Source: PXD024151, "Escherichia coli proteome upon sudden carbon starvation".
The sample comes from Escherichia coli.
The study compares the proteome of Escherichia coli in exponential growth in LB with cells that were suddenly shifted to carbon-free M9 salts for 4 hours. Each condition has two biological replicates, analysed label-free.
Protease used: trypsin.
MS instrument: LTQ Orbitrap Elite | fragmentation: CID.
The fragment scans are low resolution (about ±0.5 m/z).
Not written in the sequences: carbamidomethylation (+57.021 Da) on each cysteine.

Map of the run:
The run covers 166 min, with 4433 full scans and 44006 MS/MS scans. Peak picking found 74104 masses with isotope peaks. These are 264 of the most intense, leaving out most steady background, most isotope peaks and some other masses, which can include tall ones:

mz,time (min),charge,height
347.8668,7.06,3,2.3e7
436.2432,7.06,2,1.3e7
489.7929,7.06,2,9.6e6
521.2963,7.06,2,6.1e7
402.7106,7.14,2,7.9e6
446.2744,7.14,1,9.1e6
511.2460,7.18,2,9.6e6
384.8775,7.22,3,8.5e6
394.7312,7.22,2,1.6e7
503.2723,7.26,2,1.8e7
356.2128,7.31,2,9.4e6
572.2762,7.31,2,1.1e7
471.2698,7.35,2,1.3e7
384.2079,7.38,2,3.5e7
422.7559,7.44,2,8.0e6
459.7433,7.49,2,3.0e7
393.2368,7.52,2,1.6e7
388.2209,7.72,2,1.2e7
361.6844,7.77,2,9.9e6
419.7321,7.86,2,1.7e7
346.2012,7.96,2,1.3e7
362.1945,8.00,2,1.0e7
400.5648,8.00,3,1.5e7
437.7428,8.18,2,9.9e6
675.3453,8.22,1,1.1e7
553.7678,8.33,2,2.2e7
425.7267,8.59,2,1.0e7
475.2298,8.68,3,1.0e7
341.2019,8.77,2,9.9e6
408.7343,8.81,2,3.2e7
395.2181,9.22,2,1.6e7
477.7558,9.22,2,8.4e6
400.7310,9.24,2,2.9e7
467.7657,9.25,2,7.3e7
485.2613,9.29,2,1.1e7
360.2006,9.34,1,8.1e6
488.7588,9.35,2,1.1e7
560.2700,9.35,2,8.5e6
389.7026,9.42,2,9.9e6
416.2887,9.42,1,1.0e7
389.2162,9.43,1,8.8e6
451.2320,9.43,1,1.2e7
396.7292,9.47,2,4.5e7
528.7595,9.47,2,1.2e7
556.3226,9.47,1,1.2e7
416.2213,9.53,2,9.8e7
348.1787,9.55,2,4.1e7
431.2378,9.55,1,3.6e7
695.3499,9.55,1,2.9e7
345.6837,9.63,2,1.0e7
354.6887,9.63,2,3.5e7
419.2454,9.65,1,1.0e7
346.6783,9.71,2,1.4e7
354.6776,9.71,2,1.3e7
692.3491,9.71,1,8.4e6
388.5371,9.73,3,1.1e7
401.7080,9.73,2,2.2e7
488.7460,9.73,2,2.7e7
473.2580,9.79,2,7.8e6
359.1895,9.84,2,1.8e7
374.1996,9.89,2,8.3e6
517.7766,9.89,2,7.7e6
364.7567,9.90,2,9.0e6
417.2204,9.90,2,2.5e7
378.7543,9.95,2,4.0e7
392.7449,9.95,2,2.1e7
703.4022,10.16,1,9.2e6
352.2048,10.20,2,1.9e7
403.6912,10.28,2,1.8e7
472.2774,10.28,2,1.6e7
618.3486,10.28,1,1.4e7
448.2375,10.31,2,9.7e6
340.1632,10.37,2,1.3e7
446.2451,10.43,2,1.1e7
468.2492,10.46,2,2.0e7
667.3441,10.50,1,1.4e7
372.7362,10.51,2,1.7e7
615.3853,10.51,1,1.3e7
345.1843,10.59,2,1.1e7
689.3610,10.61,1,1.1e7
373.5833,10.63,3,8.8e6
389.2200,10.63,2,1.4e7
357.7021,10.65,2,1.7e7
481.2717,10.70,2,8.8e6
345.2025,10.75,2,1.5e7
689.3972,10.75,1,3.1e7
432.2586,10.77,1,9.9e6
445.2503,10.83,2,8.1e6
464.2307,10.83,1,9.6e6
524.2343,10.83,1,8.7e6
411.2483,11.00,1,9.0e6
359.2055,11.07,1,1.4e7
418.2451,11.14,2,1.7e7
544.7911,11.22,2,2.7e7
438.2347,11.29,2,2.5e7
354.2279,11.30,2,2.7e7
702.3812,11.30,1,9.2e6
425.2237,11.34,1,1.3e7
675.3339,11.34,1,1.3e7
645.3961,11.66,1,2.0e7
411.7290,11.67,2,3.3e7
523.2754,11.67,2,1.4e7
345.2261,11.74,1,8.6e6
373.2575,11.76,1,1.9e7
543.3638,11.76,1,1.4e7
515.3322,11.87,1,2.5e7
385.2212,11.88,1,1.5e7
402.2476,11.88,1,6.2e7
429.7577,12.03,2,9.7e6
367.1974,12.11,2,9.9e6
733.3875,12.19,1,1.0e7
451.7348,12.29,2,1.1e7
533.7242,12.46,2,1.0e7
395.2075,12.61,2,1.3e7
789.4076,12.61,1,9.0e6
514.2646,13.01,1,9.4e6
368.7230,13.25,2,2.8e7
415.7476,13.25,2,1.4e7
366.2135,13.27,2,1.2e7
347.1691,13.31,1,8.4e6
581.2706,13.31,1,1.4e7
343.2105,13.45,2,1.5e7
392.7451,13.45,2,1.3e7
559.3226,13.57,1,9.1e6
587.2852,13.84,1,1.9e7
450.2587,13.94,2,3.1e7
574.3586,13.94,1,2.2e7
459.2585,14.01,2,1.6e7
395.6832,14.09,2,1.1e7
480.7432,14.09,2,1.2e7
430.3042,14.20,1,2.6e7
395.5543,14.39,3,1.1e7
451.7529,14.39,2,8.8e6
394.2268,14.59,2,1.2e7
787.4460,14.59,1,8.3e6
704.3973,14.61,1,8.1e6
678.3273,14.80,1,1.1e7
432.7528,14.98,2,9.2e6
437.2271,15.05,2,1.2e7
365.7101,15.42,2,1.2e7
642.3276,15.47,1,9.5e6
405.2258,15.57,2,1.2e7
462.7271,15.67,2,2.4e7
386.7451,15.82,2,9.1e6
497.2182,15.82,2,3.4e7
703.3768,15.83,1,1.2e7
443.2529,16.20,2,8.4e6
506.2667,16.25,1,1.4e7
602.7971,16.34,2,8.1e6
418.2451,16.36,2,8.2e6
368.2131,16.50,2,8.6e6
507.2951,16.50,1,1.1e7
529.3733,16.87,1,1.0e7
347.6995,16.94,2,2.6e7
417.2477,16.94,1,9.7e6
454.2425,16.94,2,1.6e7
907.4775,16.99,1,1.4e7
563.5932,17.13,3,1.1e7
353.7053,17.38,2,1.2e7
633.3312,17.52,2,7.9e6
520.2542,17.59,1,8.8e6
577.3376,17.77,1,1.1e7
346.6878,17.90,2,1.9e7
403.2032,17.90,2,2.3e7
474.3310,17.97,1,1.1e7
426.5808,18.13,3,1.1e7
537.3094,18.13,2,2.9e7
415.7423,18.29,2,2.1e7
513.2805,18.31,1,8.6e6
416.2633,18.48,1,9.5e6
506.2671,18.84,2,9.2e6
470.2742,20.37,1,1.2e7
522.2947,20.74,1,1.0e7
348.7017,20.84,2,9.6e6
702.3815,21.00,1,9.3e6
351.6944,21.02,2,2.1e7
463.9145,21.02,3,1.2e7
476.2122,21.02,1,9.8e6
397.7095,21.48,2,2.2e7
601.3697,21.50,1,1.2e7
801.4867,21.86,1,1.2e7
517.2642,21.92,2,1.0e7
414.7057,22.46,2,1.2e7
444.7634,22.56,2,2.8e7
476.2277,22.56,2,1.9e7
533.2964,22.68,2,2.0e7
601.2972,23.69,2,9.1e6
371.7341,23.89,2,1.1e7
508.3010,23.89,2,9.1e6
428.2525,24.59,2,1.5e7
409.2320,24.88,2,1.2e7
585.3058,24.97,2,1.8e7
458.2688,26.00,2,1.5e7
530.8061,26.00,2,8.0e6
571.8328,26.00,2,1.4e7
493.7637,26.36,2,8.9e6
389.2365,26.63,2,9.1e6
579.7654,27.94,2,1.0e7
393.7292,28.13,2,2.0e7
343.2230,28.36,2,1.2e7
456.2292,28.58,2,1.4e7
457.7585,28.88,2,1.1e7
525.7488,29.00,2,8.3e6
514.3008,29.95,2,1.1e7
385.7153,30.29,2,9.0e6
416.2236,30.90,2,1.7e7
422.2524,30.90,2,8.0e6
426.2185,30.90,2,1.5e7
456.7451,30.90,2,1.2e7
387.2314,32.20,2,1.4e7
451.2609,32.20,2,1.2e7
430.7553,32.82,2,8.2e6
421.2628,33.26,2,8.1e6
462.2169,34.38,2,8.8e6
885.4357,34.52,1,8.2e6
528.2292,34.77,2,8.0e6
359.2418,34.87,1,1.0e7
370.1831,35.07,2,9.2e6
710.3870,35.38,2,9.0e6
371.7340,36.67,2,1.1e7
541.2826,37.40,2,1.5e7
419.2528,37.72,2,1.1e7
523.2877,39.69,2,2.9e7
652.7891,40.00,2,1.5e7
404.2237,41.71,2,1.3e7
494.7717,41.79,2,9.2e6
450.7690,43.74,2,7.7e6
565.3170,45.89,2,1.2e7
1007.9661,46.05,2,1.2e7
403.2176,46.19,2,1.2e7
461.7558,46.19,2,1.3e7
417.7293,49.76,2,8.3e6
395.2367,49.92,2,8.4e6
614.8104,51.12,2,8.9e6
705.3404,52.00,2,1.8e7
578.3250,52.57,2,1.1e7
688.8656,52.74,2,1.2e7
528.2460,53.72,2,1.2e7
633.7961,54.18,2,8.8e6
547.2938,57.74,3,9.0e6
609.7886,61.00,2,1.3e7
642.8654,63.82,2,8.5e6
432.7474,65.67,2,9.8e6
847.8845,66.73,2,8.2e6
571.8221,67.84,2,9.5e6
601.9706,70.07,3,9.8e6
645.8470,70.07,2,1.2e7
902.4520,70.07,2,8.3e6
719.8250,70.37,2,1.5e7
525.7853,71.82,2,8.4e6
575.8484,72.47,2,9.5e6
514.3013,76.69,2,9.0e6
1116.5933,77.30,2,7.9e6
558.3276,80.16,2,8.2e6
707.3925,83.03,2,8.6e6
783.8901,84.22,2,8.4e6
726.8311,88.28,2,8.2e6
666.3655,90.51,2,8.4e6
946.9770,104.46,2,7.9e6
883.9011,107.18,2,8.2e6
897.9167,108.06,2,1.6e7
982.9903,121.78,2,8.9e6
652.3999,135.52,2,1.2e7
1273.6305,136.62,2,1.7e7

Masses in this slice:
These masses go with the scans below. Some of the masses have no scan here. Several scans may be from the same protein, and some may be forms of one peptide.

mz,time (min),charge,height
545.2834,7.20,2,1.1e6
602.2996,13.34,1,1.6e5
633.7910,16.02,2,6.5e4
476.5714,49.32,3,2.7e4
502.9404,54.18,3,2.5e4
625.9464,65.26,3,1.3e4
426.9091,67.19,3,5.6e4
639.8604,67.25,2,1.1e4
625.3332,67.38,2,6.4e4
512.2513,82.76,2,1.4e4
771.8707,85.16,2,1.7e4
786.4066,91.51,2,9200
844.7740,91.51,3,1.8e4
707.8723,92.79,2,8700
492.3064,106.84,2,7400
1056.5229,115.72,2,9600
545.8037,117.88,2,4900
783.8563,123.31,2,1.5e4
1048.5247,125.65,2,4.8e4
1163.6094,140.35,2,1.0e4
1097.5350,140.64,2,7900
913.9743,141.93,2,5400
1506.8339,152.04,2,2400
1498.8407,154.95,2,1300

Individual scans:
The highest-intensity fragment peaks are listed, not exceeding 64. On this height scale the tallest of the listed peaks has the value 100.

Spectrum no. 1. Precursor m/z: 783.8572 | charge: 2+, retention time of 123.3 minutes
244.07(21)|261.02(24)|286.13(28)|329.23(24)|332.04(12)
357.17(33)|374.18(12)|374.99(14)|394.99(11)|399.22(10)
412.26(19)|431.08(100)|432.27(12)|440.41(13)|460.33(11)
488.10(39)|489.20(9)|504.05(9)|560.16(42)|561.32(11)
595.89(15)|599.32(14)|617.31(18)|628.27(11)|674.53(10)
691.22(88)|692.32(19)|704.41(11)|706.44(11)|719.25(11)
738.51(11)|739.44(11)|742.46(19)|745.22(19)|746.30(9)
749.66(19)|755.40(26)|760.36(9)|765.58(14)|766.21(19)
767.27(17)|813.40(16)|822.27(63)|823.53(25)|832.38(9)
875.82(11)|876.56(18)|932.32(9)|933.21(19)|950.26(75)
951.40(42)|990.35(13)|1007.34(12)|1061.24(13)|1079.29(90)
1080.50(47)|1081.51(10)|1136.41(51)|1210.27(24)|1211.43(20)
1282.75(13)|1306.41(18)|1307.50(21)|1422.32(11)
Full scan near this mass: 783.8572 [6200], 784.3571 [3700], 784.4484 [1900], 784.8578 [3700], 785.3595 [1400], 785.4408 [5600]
First choice: IGDAMEQMMEGLNK
Assignment confidence: very strong, 99%
Lower-ranked matches: none
Annotation: [(244.07, "y2-NH3"), (261.02, "y2"), (286.13, "b3"), (357.17, "b4"), (374.18, "y3"), (431.08, "y4"), (432.27, "y4 13C"), (488.10, "b5"), (489.20, "b5 13C"), (560.16, "y5"), (561.32, "y5 13C"), (617.31, "b6"), (691.22, "y6"), (692.32, "y6 13C"), (745.22, "b7"), (746.30, "b7 13C"), (822.27, "y7"), (932.32, "y8-H2O"), (933.21, "y8-NH3"), (950.26, "y8"), (951.40, "y8 13C"), (990.35, "b9-NH3"), (1007.34, "b9"), (1079.29, "y9"), (1136.41, "b10"), (1210.27, "y10"), (1211.43, "y10 13C"), (1306.41, "b12")]

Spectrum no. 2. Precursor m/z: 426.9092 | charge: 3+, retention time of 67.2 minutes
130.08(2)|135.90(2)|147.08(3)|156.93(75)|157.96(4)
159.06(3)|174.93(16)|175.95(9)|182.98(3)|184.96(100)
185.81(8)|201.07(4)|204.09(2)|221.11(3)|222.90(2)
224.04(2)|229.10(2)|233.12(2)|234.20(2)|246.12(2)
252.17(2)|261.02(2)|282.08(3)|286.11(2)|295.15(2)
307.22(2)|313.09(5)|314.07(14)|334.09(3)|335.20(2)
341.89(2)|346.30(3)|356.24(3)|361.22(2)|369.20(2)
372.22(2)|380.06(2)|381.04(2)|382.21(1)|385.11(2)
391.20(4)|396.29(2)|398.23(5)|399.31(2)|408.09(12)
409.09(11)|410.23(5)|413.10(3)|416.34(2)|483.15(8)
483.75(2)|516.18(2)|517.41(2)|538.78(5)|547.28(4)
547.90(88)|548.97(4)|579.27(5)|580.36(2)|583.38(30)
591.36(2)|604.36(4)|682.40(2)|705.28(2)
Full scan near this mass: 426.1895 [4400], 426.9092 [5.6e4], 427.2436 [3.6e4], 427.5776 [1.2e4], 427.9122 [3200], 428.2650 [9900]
First choice: LAEVASEYLRK
Assignment confidence: very strong, 99%
Lower-ranked matches: none
Annotation: [(135.90, "Y immonium"), (147.08, "y1"), (156.93, "a2"), (184.96, "b2"), (314.07, "b3"), (413.10, "b4"), (416.34, "y3"), (483.15, "y8++"), (547.90, "y9++"), (579.27, "y4"), (580.36, "y4 13C"), (583.38, "y10++")]

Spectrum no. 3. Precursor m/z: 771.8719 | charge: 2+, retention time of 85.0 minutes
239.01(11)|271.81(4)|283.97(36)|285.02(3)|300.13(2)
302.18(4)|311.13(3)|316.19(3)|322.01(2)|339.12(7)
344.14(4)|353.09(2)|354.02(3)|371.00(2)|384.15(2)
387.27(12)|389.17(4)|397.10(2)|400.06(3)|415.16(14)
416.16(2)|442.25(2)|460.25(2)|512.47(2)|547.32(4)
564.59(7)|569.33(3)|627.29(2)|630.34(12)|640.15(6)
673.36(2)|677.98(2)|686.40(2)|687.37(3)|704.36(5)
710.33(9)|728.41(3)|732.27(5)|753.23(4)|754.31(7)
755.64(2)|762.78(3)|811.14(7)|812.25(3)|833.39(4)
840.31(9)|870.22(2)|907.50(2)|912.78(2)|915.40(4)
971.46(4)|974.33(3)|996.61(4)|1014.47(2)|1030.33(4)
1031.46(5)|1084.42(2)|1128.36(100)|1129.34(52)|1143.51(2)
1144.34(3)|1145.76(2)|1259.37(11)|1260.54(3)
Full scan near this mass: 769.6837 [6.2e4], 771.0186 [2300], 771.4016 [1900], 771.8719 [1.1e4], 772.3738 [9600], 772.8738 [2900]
First choice: VAIMPGYTYGEEGR
Assignment confidence: very strong, 99%
Lower-ranked matches: none
Annotation: [(283.97, "b3"), (344.14, "y3-NH3"), (387.27, "a4"), (397.10, "b4-H2O"), (415.16, "b4"), (416.16, "b4 13C"), (547.32, "y5"), (569.33, "b6"), (630.34, "y11++"), (710.33, "y6"), (732.27, "b7"), (811.14, "y7"), (812.25, "y7 13C"), (833.39, "b8"), (974.33, "y8"), (1031.46, "y9"), (1128.36, "y10"), (1129.34, "y10 13C"), (1259.37, "y11"), (1260.54, "y11 13C")]

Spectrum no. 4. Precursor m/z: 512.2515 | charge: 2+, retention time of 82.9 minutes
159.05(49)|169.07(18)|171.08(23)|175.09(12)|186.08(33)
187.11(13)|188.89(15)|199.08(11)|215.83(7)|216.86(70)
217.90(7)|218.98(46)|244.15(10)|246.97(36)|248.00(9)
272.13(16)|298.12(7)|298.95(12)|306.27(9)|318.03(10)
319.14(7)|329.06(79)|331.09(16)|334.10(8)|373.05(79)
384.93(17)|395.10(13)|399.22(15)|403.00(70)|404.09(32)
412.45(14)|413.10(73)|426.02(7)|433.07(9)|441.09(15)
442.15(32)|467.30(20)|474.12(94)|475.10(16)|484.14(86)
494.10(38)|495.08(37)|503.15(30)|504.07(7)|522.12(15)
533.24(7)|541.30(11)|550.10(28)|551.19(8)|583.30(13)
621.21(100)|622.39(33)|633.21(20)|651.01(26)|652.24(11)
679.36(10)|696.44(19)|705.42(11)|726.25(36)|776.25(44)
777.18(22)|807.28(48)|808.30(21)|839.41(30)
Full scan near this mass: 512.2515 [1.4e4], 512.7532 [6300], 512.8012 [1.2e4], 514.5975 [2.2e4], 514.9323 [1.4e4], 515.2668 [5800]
First choice: TDWFTPTR
Assignment confidence: very strong, 99%
Lower-ranked matches: none
Annotation: [(159.05, "W immonium"), (175.09, "y1"), (188.89, "a2"), (216.86, "b2"), (373.05, "y3"), (384.93, "b3-H2O"), (403.00, "b3"), (474.12, "y4"), (475.10, "y4 13C"), (503.15, "prec-H2O++"), (522.12, "a4"), (550.10, "b4"), (551.19, "b4 13C"), (621.21, "y5"), (622.39, "y5 13C"), (633.21, "b5-H2O"), (651.01, "b5"), (807.28, "y6"), (808.30, "y6 13C")]

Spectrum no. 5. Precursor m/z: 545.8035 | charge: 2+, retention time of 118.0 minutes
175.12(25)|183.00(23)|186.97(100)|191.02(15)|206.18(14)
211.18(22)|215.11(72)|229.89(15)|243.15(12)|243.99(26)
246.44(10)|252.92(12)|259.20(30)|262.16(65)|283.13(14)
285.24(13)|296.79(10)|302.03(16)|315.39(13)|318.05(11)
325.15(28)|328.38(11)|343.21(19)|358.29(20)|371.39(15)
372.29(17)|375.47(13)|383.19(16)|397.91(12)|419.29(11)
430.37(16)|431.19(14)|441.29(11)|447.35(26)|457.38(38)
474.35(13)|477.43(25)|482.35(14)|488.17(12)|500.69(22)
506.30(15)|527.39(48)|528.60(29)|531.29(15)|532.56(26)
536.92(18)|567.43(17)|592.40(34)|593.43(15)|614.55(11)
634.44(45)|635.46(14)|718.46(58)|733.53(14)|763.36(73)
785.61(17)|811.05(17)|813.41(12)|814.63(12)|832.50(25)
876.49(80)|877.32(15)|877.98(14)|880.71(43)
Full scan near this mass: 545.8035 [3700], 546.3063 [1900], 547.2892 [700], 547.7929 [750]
First choice: TLIEQMLSR
Assignment confidence: very strong, 99%
Lower-ranked matches: none
Annotation: [(175.12, "y1"), (215.11, "b2"), (262.16, "y2"), (457.38, "b4"), (506.30, "y4"), (536.92, "prec-H2O++"), (634.44, "y5"), (635.46, "y5 13C"), (763.36, "y6"), (876.49, "y7"), (877.32, "y7 13C")]

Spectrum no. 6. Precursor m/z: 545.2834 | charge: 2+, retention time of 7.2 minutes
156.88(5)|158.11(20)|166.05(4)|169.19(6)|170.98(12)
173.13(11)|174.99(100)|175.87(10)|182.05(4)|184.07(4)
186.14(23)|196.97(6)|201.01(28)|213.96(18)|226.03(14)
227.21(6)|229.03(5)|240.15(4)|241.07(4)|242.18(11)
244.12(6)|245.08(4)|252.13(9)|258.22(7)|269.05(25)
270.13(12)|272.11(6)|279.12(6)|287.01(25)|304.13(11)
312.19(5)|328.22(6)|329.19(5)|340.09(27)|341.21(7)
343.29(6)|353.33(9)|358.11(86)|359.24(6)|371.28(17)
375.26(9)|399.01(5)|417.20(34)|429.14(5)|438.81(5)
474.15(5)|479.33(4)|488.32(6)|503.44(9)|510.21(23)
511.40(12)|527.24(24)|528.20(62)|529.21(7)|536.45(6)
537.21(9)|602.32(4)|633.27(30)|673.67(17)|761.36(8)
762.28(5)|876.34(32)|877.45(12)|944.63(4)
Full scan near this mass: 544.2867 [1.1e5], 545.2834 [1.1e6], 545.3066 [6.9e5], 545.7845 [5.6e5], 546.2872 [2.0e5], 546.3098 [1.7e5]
First choice: NVDKTDAAQK
Assignment confidence: very strong, 99%
Lower-ranked matches: none
Annotation: [(186.14, "a2"), (196.97, "b2-NH3"), (213.96, "b2"), (312.19, "b3-NH3"), (417.20, "y4"), (429.14, "a4"), (438.81, "y8++"), (488.32, "y9++"), (633.27, "y6"), (761.36, "y7"), (762.28, "y7 13C"), (876.34, "y8"), (877.45, "y8 13C")]

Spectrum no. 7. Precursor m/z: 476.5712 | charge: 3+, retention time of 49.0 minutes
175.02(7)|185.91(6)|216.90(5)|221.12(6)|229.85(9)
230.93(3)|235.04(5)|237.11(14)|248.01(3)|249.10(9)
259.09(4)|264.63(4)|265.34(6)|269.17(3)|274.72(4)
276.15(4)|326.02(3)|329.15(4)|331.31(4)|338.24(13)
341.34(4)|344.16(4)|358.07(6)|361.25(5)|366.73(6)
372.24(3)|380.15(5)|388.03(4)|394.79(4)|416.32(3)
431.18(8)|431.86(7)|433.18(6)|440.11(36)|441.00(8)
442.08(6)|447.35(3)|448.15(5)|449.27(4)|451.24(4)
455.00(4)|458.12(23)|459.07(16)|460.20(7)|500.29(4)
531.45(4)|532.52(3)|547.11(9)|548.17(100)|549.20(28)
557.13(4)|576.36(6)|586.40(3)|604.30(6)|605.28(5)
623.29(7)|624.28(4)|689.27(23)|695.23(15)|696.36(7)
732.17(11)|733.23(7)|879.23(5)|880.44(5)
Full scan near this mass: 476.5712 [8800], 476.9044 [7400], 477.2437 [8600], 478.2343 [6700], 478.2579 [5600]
First choice: RGFEGGQM[Oxidation]PLYR at M+1
Assignment confidence: strong, 90%
Lower-ranked matches: YGKEAAANEVGYR - very weak, 5%
Annotation under the best match: [(175.02, "y1"), (338.24, "y2"), (431.18, "b8-H2O++"), (433.18, "y3-H2O"), (440.11, "b8++"), (451.24, "y3"), (547.11, "b5"), (548.17, "y4"), (549.20, "y4 13C"), (604.30, "b6"), (695.23, "y5"), (696.36, "y5 13C"), (732.17, "b7"), (879.23, "b8")]

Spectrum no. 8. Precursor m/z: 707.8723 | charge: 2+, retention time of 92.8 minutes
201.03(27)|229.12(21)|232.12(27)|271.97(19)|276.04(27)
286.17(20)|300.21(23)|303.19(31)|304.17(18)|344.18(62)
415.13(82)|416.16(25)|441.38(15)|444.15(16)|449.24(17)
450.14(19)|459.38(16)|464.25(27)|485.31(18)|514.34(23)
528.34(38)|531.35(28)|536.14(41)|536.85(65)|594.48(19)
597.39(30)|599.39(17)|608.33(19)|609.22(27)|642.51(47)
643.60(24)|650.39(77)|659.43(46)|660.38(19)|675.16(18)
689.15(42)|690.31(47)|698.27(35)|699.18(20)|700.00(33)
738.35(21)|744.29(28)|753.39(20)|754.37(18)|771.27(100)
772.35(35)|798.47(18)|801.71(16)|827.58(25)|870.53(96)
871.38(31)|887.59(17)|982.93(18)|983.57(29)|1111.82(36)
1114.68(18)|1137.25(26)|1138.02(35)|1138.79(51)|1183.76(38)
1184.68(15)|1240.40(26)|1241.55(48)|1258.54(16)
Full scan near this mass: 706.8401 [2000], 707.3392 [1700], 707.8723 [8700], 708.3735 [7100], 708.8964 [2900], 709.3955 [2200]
First choice: DIDALVEQARER
Assignment confidence: very strong, 99%
Lower-ranked matches: none
Annotation: [(229.12, "b2"), (286.17, "y2-H2O"), (344.18, "b3"), (415.13, "b4"), (416.16, "b4 13C"), (514.34, "y4-NH3"), (528.34, "b5"), (531.35, "y4"), (599.39, "a6"), (650.39, "y11++"), (659.43, "y5"), (660.38, "y5 13C"), (738.35, "b7-H2O"), (887.59, "y7"), (983.57, "y8-NH3")]

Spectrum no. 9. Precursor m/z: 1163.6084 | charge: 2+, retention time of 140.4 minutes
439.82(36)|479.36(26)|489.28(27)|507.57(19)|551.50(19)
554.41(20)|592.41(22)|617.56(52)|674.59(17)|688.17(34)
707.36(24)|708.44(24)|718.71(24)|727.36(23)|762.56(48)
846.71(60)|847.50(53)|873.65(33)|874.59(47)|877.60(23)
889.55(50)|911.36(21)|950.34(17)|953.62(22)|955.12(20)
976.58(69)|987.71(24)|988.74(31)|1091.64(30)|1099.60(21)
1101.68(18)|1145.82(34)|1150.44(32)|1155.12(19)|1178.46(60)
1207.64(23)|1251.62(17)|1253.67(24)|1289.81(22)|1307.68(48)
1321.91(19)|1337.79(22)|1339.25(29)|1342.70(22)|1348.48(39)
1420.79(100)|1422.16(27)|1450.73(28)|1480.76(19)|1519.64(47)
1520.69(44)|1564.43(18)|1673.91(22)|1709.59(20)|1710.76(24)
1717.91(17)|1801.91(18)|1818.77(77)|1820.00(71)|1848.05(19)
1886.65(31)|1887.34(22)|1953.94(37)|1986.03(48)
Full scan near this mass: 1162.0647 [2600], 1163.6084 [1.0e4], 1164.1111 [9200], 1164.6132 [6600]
First choice: VAAVVNN[Ammonia-loss]GVVLESDVDGLMQSVK
Assignment confidence: weak, 45%
Lower-ranked matches: VAAVVN[Ammonia-loss]NGVVLESDVDGLMQSVK - very weak, 25%
Annotation under the best match: [(554.41, "b6"), (592.41, "y5"), (762.56, "y7"), (877.60, "y8"), (889.55, "b10-NH3"), (976.58, "y9"), (1091.64, "y10"), (1178.46, "y11"), (1307.68, "y12"), (1420.79, "y13"), (1519.64, "y14"), (1520.69, "y14 13C"), (1717.91, "b18-NH3"), (1848.05, "b19-H2O"), (1886.65, "y18"), (1986.03, "y19")]

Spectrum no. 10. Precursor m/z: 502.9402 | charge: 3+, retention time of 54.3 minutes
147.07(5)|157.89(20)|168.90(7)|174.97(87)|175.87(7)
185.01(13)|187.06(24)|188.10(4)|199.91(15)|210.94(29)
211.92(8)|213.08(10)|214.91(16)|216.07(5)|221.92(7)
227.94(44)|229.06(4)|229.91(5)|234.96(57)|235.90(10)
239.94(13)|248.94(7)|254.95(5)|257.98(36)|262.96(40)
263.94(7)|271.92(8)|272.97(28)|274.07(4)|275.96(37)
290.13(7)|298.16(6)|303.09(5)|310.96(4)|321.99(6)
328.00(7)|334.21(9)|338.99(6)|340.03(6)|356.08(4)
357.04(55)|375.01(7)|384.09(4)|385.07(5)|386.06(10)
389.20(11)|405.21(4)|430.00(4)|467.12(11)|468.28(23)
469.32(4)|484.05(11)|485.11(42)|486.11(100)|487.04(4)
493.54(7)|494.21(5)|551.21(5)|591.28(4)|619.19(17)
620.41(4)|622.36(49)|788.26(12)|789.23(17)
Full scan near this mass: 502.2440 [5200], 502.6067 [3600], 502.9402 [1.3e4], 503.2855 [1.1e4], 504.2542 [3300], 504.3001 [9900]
First choice: unassigned

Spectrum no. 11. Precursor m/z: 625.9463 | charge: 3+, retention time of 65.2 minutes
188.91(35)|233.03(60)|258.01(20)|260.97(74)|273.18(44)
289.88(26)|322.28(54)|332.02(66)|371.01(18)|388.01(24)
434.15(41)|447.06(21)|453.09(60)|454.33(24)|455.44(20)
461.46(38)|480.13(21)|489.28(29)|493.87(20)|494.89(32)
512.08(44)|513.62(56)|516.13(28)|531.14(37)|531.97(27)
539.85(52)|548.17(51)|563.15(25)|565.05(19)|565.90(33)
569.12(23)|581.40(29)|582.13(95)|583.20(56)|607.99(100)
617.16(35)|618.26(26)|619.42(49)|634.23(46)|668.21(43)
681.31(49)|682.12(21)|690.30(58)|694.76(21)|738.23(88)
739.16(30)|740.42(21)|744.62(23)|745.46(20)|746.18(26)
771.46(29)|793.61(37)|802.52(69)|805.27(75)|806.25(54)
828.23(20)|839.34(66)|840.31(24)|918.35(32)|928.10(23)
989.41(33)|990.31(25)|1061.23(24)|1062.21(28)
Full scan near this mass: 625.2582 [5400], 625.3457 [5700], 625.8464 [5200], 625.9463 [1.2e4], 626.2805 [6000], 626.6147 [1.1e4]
First choice: SGQDTEQVMEHAESATR
Assignment confidence: very strong, 99%
Lower-ranked matches: none
Annotation: [(258.01, "y2-H2O"), (273.18, "b3"), (371.01, "b4-NH3"), (388.01, "b4"), (434.15, "y4"), (516.13, "y9++"), (563.15, "y5"), (565.90, "y10++"), (634.23, "y6"), (694.76, "y12++"), (744.62, "y13++"), (746.18, "b7"), (771.46, "y7"), (802.52, "y14++")]

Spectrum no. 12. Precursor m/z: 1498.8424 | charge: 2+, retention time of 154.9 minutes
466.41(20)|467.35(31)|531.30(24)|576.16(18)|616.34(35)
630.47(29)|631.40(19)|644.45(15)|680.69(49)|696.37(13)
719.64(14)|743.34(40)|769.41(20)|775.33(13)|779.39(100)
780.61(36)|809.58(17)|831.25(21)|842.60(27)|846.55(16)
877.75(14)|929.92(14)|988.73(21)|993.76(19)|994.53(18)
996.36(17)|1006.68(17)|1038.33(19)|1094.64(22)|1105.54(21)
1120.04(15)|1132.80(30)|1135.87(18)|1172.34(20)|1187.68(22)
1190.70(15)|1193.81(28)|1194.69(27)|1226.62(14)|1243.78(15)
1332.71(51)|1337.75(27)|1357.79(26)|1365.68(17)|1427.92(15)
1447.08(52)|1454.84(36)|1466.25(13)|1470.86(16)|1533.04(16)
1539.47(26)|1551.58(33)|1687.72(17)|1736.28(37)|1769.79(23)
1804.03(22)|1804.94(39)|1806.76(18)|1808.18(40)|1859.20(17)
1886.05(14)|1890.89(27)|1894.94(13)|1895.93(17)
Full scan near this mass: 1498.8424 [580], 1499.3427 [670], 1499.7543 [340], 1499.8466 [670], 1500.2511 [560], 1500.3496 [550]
First choice: TLVPVLGVPVQSAALSGVDSLYSIVQMPR
Assignment confidence: very strong, 98%
Lower-ranked matches: none
Annotation: [(531.30, "y4"), (630.47, "y5"), (680.69, "b7"), (743.34, "y6"), (779.39, "b8"), (993.76, "y8"), (1187.68, "y23++"), (1190.70, "b12"), (1193.81, "y10"), (1194.69, "y10 13C"), (1243.78, "b13-H2O"), (1332.71, "b14"), (1427.92, "b15-H2O"), (1533.04, "b16"), (1551.58, "y14"), (1736.28, "y16"), (1804.03, "b19"), (1806.76, "y17"), (1890.89, "b20")]

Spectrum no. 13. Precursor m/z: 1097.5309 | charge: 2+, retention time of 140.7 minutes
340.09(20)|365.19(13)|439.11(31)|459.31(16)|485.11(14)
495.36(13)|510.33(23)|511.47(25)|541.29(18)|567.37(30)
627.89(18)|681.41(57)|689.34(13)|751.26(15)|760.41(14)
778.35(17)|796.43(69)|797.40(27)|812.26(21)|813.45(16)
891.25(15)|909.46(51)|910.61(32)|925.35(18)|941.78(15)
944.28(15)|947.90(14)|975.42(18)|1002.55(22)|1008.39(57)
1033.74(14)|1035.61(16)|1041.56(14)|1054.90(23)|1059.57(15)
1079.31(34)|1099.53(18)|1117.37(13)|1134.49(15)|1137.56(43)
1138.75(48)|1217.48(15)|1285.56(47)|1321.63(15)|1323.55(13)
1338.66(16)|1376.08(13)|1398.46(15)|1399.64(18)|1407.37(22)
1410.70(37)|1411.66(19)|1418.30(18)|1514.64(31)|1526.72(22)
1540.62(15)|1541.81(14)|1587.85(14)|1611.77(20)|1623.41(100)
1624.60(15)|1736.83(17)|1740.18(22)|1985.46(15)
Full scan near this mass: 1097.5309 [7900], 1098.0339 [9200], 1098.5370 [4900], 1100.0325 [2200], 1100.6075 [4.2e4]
First choice: LMPELAESWEVLDNGATYR
Assignment confidence: very strong, 99%
Lower-ranked matches: none
Annotation: [(439.11, "y3"), (510.33, "y4"), (567.37, "y5"), (681.41, "y6"), (778.35, "y7-H2O"), (796.43, "y7"), (797.40, "y7 13C"), (909.46, "y8"), (910.61, "y8 13C"), (975.42, "y17++"), (1008.39, "y9"), (1137.56, "y10"), (1285.56, "b11"), (1323.55, "y11"), (1410.70, "y12"), (1411.66, "y12 13C")]

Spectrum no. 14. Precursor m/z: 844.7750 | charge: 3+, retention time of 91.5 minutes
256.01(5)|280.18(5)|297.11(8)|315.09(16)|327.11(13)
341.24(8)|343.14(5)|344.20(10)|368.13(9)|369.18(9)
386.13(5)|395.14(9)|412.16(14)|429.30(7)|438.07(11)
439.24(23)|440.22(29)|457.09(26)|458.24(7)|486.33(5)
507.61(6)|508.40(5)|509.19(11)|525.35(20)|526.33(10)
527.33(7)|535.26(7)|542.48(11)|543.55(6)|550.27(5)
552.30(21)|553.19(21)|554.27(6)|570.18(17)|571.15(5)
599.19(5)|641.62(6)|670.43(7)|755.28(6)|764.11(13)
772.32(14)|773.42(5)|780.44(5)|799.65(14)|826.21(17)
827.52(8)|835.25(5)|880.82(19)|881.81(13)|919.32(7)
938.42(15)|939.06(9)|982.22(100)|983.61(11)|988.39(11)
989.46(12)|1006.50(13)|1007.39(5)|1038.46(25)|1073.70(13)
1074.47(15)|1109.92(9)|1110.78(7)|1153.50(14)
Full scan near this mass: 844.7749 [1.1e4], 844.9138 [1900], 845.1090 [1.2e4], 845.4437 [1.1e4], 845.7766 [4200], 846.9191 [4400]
First choice: LNSAAISDYAPNGLQVEGKETVQK
Assignment confidence: strong, 90%
Lower-ranked matches: none
Annotation: [(297.11, "b3-H2O"), (315.09, "b3"), (368.13, "b4-H2O"), (369.18, "b4-NH3"), (386.13, "b4"), (395.14, "y7++"), (439.24, "b5-H2O or y12+++"), (440.22, "b5-NH3"), (457.09, "b5"), (509.19, "y9++"), (552.30, "b6-H2O or b11++"), (553.19, "b6-NH3"), (554.27, "b6-NH3 13C"), (570.18, "b6"), (571.15, "b6 13C"), (764.11, "y14++"), (772.32, "b8"), (773.42, "b8 13C"), (799.65, "y15++"), (880.82, "y16++"), (938.42, "y17++"), (982.22, "y18++"), (988.39, "b10-H2O"), (989.46, "b10-NH3"), (1006.50, "b10"), (1007.39, "b10 13C"), (1038.46, "y19++"), (1074.47, "y20++"), (1109.92, "y21++"), (1153.50, "y22++")]

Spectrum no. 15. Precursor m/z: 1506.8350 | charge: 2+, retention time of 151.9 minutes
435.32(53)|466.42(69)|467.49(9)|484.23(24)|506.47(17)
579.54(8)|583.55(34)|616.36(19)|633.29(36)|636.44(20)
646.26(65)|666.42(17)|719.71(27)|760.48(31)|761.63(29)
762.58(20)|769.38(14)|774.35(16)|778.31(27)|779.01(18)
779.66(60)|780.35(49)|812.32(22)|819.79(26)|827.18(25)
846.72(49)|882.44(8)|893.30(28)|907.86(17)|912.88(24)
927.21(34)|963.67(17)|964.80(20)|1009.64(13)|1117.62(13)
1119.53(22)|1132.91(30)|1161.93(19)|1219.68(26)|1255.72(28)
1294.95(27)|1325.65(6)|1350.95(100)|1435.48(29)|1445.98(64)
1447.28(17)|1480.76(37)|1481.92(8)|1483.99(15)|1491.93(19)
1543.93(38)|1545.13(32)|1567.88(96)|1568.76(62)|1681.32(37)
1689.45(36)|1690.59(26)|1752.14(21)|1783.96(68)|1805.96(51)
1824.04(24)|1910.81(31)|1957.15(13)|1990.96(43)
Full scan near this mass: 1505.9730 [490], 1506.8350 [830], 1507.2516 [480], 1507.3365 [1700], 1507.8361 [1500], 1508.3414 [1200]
Against scan 12, the neutral mass is about 15.99 Da heavier. The peaks in common include scan 12's b8. Shifted by that mass: scan 12's y5 to 646.26, y8 to 1009.64, y14 to 1567.88, y16 to 1752.14.
First choice: TLVPVLGVPVQSAALSGVDSLYSIVQM[Oxidation]PR
Assignment confidence: strong, 90%
Lower-ranked matches: none
Annotation: [(646.26, "y5"), (779.66, "b8"), (846.72, "y7"), (1009.64, "y8"), (1117.62, "y21++"), (1445.98, "b15"), (1480.76, "y13"), (1481.92, "y13 13C"), (1567.88, "y14"), (1568.76, "y14 13C"), (1681.32, "y15"), (1752.14, "y16")]

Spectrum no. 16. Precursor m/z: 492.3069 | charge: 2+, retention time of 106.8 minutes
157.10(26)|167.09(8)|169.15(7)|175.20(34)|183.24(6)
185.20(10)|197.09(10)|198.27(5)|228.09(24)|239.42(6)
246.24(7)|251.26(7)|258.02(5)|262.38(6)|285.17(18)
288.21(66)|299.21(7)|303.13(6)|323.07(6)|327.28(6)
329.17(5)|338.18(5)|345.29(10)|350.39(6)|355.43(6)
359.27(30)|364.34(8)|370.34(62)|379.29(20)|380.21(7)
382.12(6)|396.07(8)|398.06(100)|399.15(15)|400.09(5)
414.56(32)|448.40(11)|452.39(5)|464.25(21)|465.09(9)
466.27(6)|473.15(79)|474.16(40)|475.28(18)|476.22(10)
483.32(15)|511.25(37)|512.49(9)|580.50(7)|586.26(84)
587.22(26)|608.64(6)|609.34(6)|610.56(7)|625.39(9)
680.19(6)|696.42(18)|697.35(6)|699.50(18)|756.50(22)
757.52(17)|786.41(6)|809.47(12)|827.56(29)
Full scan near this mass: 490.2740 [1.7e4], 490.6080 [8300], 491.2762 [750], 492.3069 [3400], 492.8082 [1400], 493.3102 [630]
First choice: GVAGLINAIR
Assignment confidence: very strong, 99%
Lower-ranked matches: none
Annotation: [(157.10, "b2"), (175.20, "y1"), (228.09, "b3"), (285.17, "b4"), (288.21, "y2"), (350.39, "y6++"), (359.27, "y3"), (414.56, "y8++"), (473.15, "y4"), (511.25, "b6"), (586.26, "y5"), (587.22, "y5 13C"), (625.39, "b7"), (696.42, "b8"), (697.35, "b8 13C"), (699.50, "y6"), (756.50, "y7"), (809.47, "b9"), (827.56, "y8")]

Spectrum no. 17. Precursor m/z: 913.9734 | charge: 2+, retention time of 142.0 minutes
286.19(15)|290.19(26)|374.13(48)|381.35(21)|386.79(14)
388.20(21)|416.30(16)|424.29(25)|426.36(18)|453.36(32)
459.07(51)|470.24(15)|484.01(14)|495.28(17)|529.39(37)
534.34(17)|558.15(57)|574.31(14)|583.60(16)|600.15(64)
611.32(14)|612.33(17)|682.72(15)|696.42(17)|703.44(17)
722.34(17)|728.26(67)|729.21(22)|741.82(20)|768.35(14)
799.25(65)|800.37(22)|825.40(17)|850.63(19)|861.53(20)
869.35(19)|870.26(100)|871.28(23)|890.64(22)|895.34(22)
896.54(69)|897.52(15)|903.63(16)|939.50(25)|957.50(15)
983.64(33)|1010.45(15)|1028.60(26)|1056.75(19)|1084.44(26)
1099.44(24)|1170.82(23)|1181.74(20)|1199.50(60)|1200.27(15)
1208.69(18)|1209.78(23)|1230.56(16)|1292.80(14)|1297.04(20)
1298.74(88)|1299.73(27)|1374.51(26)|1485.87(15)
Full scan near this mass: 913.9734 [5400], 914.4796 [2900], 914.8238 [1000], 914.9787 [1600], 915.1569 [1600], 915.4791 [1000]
First choice: ASSGLIVDTLAAQFYDR
Assignment confidence: very strong, 99%
Lower-ranked matches: none
Annotation: [(290.19, "y2"), (388.20, "a5"), (416.30, "b5"), (453.36, "y3"), (529.39, "b6"), (600.15, "y4"), (728.26, "y5"), (729.21, "y5 13C"), (799.25, "y6"), (800.37, "y6 13C"), (870.26, "y7"), (871.28, "y7 13C"), (939.50, "b10-H2O"), (957.50, "b10"), (983.64, "y8"), (1010.45, "b11-H2O"), (1028.60, "b11"), (1084.44, "y9"), (1099.44, "b12"), (1199.50, "y10"), (1298.74, "y11"), (1299.73, "y11 13C"), (1374.51, "b14")]

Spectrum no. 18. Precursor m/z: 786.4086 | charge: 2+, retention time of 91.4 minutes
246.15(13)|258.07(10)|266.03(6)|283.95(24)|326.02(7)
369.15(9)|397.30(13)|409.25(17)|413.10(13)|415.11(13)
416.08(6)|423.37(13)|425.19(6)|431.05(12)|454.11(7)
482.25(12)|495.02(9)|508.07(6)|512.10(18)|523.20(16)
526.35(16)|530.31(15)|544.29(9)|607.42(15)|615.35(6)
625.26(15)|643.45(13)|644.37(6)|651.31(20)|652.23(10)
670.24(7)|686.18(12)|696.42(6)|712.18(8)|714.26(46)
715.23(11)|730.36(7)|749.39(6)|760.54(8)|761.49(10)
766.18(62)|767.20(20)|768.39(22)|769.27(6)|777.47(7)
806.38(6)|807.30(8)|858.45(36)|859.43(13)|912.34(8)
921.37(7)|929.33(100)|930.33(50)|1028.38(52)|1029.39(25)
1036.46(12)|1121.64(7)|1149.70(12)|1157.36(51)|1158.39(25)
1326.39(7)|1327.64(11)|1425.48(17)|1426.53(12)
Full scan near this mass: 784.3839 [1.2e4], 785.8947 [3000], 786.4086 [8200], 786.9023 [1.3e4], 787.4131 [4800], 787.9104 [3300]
First choice: ISTIEVYDQNYVK
Assignment confidence: very strong, 99%
Lower-ranked matches: none
Annotation: [(246.15, "y2"), (283.95, "b3-H2O"), (397.30, "b4-H2O"), (409.25, "y3"), (415.11, "b4"), (523.20, "y4"), (526.35, "b5-H2O"), (544.29, "b5"), (615.35, "a6"), (625.26, "b6-H2O"), (643.45, "b6"), (644.37, "b6 13C"), (651.31, "y5"), (652.23, "y5 13C"), (686.18, "y11++"), (749.39, "y6-NH3"), (766.18, "y6"), (767.20, "y6 13C"), (777.47, "prec-H2O++"), (806.38, "b7"), (912.34, "y7-NH3"), (921.37, "b8"), (929.33, "y7"), (930.33, "y7 13C"), (1028.38, "y8"), (1029.39, "y8 13C"), (1157.36, "y9"), (1158.39, "y9 13C"), (1326.39, "b11"), (1425.48, "b12"), (1426.53, "b12 13C")]

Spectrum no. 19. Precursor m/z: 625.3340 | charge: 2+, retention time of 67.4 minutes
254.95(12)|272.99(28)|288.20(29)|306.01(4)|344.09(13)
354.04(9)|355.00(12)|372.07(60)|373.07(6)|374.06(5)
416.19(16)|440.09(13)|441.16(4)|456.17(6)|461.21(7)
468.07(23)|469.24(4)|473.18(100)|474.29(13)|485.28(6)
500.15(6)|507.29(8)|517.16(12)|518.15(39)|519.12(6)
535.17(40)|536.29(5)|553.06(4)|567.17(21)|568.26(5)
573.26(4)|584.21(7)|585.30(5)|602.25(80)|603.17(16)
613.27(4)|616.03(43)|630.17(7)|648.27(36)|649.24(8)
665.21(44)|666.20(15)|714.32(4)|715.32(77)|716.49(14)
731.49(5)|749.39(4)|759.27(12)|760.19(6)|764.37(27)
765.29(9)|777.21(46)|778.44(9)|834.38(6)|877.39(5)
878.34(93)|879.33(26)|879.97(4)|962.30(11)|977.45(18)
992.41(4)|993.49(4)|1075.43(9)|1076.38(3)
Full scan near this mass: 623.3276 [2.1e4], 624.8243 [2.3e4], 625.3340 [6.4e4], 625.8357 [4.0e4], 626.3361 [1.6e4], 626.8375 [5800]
First choice: GSQVYIEGQLR
Assignment confidence: very strong, 99%
Lower-ranked matches: none
Annotation: [(254.95, "b3-H2O"), (272.99, "b3"), (288.20, "y2"), (344.09, "a4"), (354.04, "b4-H2O"), (355.00, "b4-NH3"), (372.07, "b4"), (373.07, "b4 13C"), (416.19, "y3"), (456.17, "y4-NH3"), (473.18, "y4"), (474.29, "y4 13C"), (517.16, "b5-H2O"), (518.15, "b5-NH3"), (519.12, "b5-NH3 13C"), (535.17, "b5"), (536.29, "b5 13C"), (584.21, "y5-H2O"), (602.25, "y5"), (603.17, "y5 13C"), (616.03, "prec-H2O++"), (630.17, "b6-H2O"), (648.27, "b6"), (649.24, "b6 13C"), (715.32, "y6"), (716.49, "y6 13C"), (749.39, "a7"), (759.27, "b7-H2O"), (777.21, "b7"), (834.38, "b8"), (878.34, "y7"), (879.33, "y7 13C"), (962.30, "b9"), (977.45, "y8"), (1075.43, "b10"), (1076.38, "b10 13C")]

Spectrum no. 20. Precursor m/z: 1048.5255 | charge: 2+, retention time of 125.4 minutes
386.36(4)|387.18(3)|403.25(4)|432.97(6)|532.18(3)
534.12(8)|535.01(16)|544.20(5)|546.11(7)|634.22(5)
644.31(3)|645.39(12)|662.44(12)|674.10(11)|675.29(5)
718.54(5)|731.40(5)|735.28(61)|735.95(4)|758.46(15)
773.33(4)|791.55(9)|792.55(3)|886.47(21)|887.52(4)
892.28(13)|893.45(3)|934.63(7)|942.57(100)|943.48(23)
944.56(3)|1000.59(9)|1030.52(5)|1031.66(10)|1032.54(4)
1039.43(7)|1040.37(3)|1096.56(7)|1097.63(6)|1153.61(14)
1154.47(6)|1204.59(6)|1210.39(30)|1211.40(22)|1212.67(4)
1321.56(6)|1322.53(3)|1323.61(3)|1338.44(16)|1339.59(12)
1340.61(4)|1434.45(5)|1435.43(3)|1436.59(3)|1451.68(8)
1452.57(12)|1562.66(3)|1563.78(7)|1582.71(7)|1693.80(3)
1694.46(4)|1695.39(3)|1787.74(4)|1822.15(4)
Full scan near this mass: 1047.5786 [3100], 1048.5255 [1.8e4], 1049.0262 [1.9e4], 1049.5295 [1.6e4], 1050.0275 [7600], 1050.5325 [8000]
First choice: VIPGFMIQGGGFTEQMQQK
Assignment confidence: very strong, 99%
Lower-ranked matches: none
Annotation: [(403.25, "y3"), (534.12, "y4"), (644.31, "y5-H2O"), (645.39, "b6"), (662.44, "y5"), (758.46, "b7"), (773.33, "y6-H2O"), (791.55, "y6"), (792.55, "y6 13C"), (886.47, "b8"), (887.52, "b8 13C"), (892.28, "y7"), (893.45, "y7 13C"), (942.57, "y17++"), (1000.59, "b10"), (1096.56, "y9"), (1097.63, "y9 13C"), (1153.61, "y10"), (1154.47, "y10 13C"), (1204.59, "b12"), (1210.39, "y11"), (1211.40, "y11 13C"), (1321.56, "y12-NH3"), (1322.53, "y12-NH3 13C"), (1338.44, "y12"), (1339.59, "y12 13C"), (1451.68, "y13"), (1562.66, "b15"), (1582.71, "y14"), (1693.80, "b16")]

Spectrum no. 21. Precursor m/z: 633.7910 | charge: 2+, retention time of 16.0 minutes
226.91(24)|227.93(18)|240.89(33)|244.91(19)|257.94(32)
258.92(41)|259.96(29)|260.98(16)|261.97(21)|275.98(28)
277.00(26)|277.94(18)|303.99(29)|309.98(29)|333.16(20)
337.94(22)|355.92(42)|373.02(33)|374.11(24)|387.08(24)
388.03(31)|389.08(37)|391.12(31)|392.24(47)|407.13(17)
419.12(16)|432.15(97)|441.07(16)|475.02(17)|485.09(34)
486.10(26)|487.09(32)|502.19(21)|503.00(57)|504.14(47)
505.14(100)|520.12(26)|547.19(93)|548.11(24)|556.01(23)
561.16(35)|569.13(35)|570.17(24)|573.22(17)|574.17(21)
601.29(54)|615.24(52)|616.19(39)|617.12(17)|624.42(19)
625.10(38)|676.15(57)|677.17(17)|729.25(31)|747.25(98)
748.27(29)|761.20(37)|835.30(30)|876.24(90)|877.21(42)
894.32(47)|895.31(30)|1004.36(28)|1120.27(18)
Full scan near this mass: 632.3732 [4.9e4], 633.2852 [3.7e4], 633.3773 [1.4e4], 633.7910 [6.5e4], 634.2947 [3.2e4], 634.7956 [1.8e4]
First choice: GGSGNFAEDREK
Assignment confidence: very strong, 99%
Lower-ranked matches: none
Annotation: [(258.92, "b4"), (275.98, "y2"), (373.02, "b5"), (432.15, "y3"), (502.19, "b6-H2O"), (505.14, "y8++"), (520.12, "b6"), (547.19, "y4"), (548.11, "y4 13C"), (573.22, "b7-H2O"), (574.17, "b7-NH3"), (676.15, "y5"), (677.17, "y5 13C"), (747.25, "y6"), (748.27, "y6 13C"), (835.30, "b9"), (894.32, "y7"), (895.31, "y7 13C"), (1120.27, "b11")]

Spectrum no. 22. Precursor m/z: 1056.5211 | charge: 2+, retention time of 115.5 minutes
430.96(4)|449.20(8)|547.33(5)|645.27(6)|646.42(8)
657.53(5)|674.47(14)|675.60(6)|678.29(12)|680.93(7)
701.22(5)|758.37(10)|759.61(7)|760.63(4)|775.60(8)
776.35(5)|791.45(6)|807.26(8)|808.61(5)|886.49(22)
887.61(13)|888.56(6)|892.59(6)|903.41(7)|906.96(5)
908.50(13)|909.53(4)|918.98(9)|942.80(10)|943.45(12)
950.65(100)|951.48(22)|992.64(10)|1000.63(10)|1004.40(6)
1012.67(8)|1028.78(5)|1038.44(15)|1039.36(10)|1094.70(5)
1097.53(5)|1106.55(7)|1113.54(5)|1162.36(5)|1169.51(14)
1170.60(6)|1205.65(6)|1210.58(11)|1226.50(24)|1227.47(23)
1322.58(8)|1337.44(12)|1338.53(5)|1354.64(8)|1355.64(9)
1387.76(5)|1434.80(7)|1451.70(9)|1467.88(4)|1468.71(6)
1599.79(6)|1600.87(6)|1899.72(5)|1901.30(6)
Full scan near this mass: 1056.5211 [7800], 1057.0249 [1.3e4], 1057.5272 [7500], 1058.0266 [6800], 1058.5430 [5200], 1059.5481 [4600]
Against scan 20, this peptide measures about 15.99 Da heavier. Shared peaks include that scan's b6, b7, b8 and b10. Shifted by that mass: that scan's y5 to 678.29, y6 to 807.26, y7 to 908.50, y10 to 1169.51, y11 to 1226.50.
First choice: VIPGFMIQGGGFTEQM[Oxidation]QQK
Assignment confidence: very strong, 99%
Lower-ranked matches: none
Annotation: [(645.27, "b6"), (678.29, "y5"), (758.37, "b7"), (807.26, "y6"), (886.49, "b8"), (887.61, "b8 13C"), (908.50, "y7"), (909.53, "y7 13C"), (943.45, "b9"), (950.65, "y17++"), (1000.63, "b10"), (1038.44, "y8-NH3"), (1039.36, "y8-NH3 13C"), (1169.51, "y10"), (1170.60, "y10 13C"), (1226.50, "y11"), (1227.47, "y11 13C"), (1354.64, "y12"), (1434.80, "b14"), (1899.72, "y17")]

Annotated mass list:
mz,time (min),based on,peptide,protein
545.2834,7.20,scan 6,NVDKTDAAQK,surA
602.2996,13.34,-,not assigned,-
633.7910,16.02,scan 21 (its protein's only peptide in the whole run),GGSGNFAEDREK,yciG (rests on one peptide)
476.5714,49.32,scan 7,RGFEGGQM[Oxidation]PLYR at M+1,rplO
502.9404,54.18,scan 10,not assigned,-
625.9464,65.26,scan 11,SGQDTEQVMEHAESATR,csrD
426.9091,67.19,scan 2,LAEVASEYLRK,ssb
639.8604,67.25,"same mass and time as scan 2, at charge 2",LAEVASEYLRK,ssb
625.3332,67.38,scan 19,GSQVYIEGQLR,ssb
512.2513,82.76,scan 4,TDWFTPTR,sapA
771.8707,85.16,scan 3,VAIMPGYTYGEEGR,malY
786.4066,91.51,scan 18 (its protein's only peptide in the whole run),ISTIEVYDQNYVK,sapB (rests on one peptide)
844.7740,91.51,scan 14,LNSAAISDYAPNGLQVEGKETVQK,ybgI
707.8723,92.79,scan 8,DIDALVEQARER,ybeL
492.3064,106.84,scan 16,GVAGLINAIR,malY
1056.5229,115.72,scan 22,VIPGFMIQGGGFTEQM[Oxidation]QQK,ppiA
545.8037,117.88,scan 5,TLIEQMLSR,csrD
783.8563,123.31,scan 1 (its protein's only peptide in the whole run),IGDAMEQMMEGLNK,yjbB (rests on one peptide)
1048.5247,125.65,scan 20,VIPGFMIQGGGFTEQMQQK,ppiA
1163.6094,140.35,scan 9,VAAVVNN[Ammonia-loss]GVVLESDVDGLMQSVK (only a guess),"surA, if the peptide is right"
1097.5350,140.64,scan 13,LMPELAESWEVLDNGATYR,sapA
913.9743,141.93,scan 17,ASSGLIVDTLAAQFYDR,sapA
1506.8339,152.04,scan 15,TLVPVLGVPVQSAALSGVDSLYSIVQM[Oxidation]PR,purE
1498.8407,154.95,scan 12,TLVPVLGVPVQSAALSGVDSLYSIVQMPR,purE

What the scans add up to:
- Scans 2 and 19: 2 peptides of Single-stranded DNA-binding protein (ssb, P0AGE2). These scans cover residues 64-85 of its 178 residues.
- Scans 3 and 16: 2 peptides of Protein MalY (malY, P23256). These scans cover residues 348-361 and 378-387 of its 390 residues.
- Scans 4, 13 and 17: 3 peptides of Probable ABC transporter periplasmic-binding protein SapA (sapA, Q47622). These scans cover residues 52-68, 79-97 and 109-116 of its 547 residues.
- Scans 5 and 11: 2 peptides of RNase E specificity factor CsrD (csrD, P13518). These scans cover residues 356-372 and 401-409 of its 646 residues.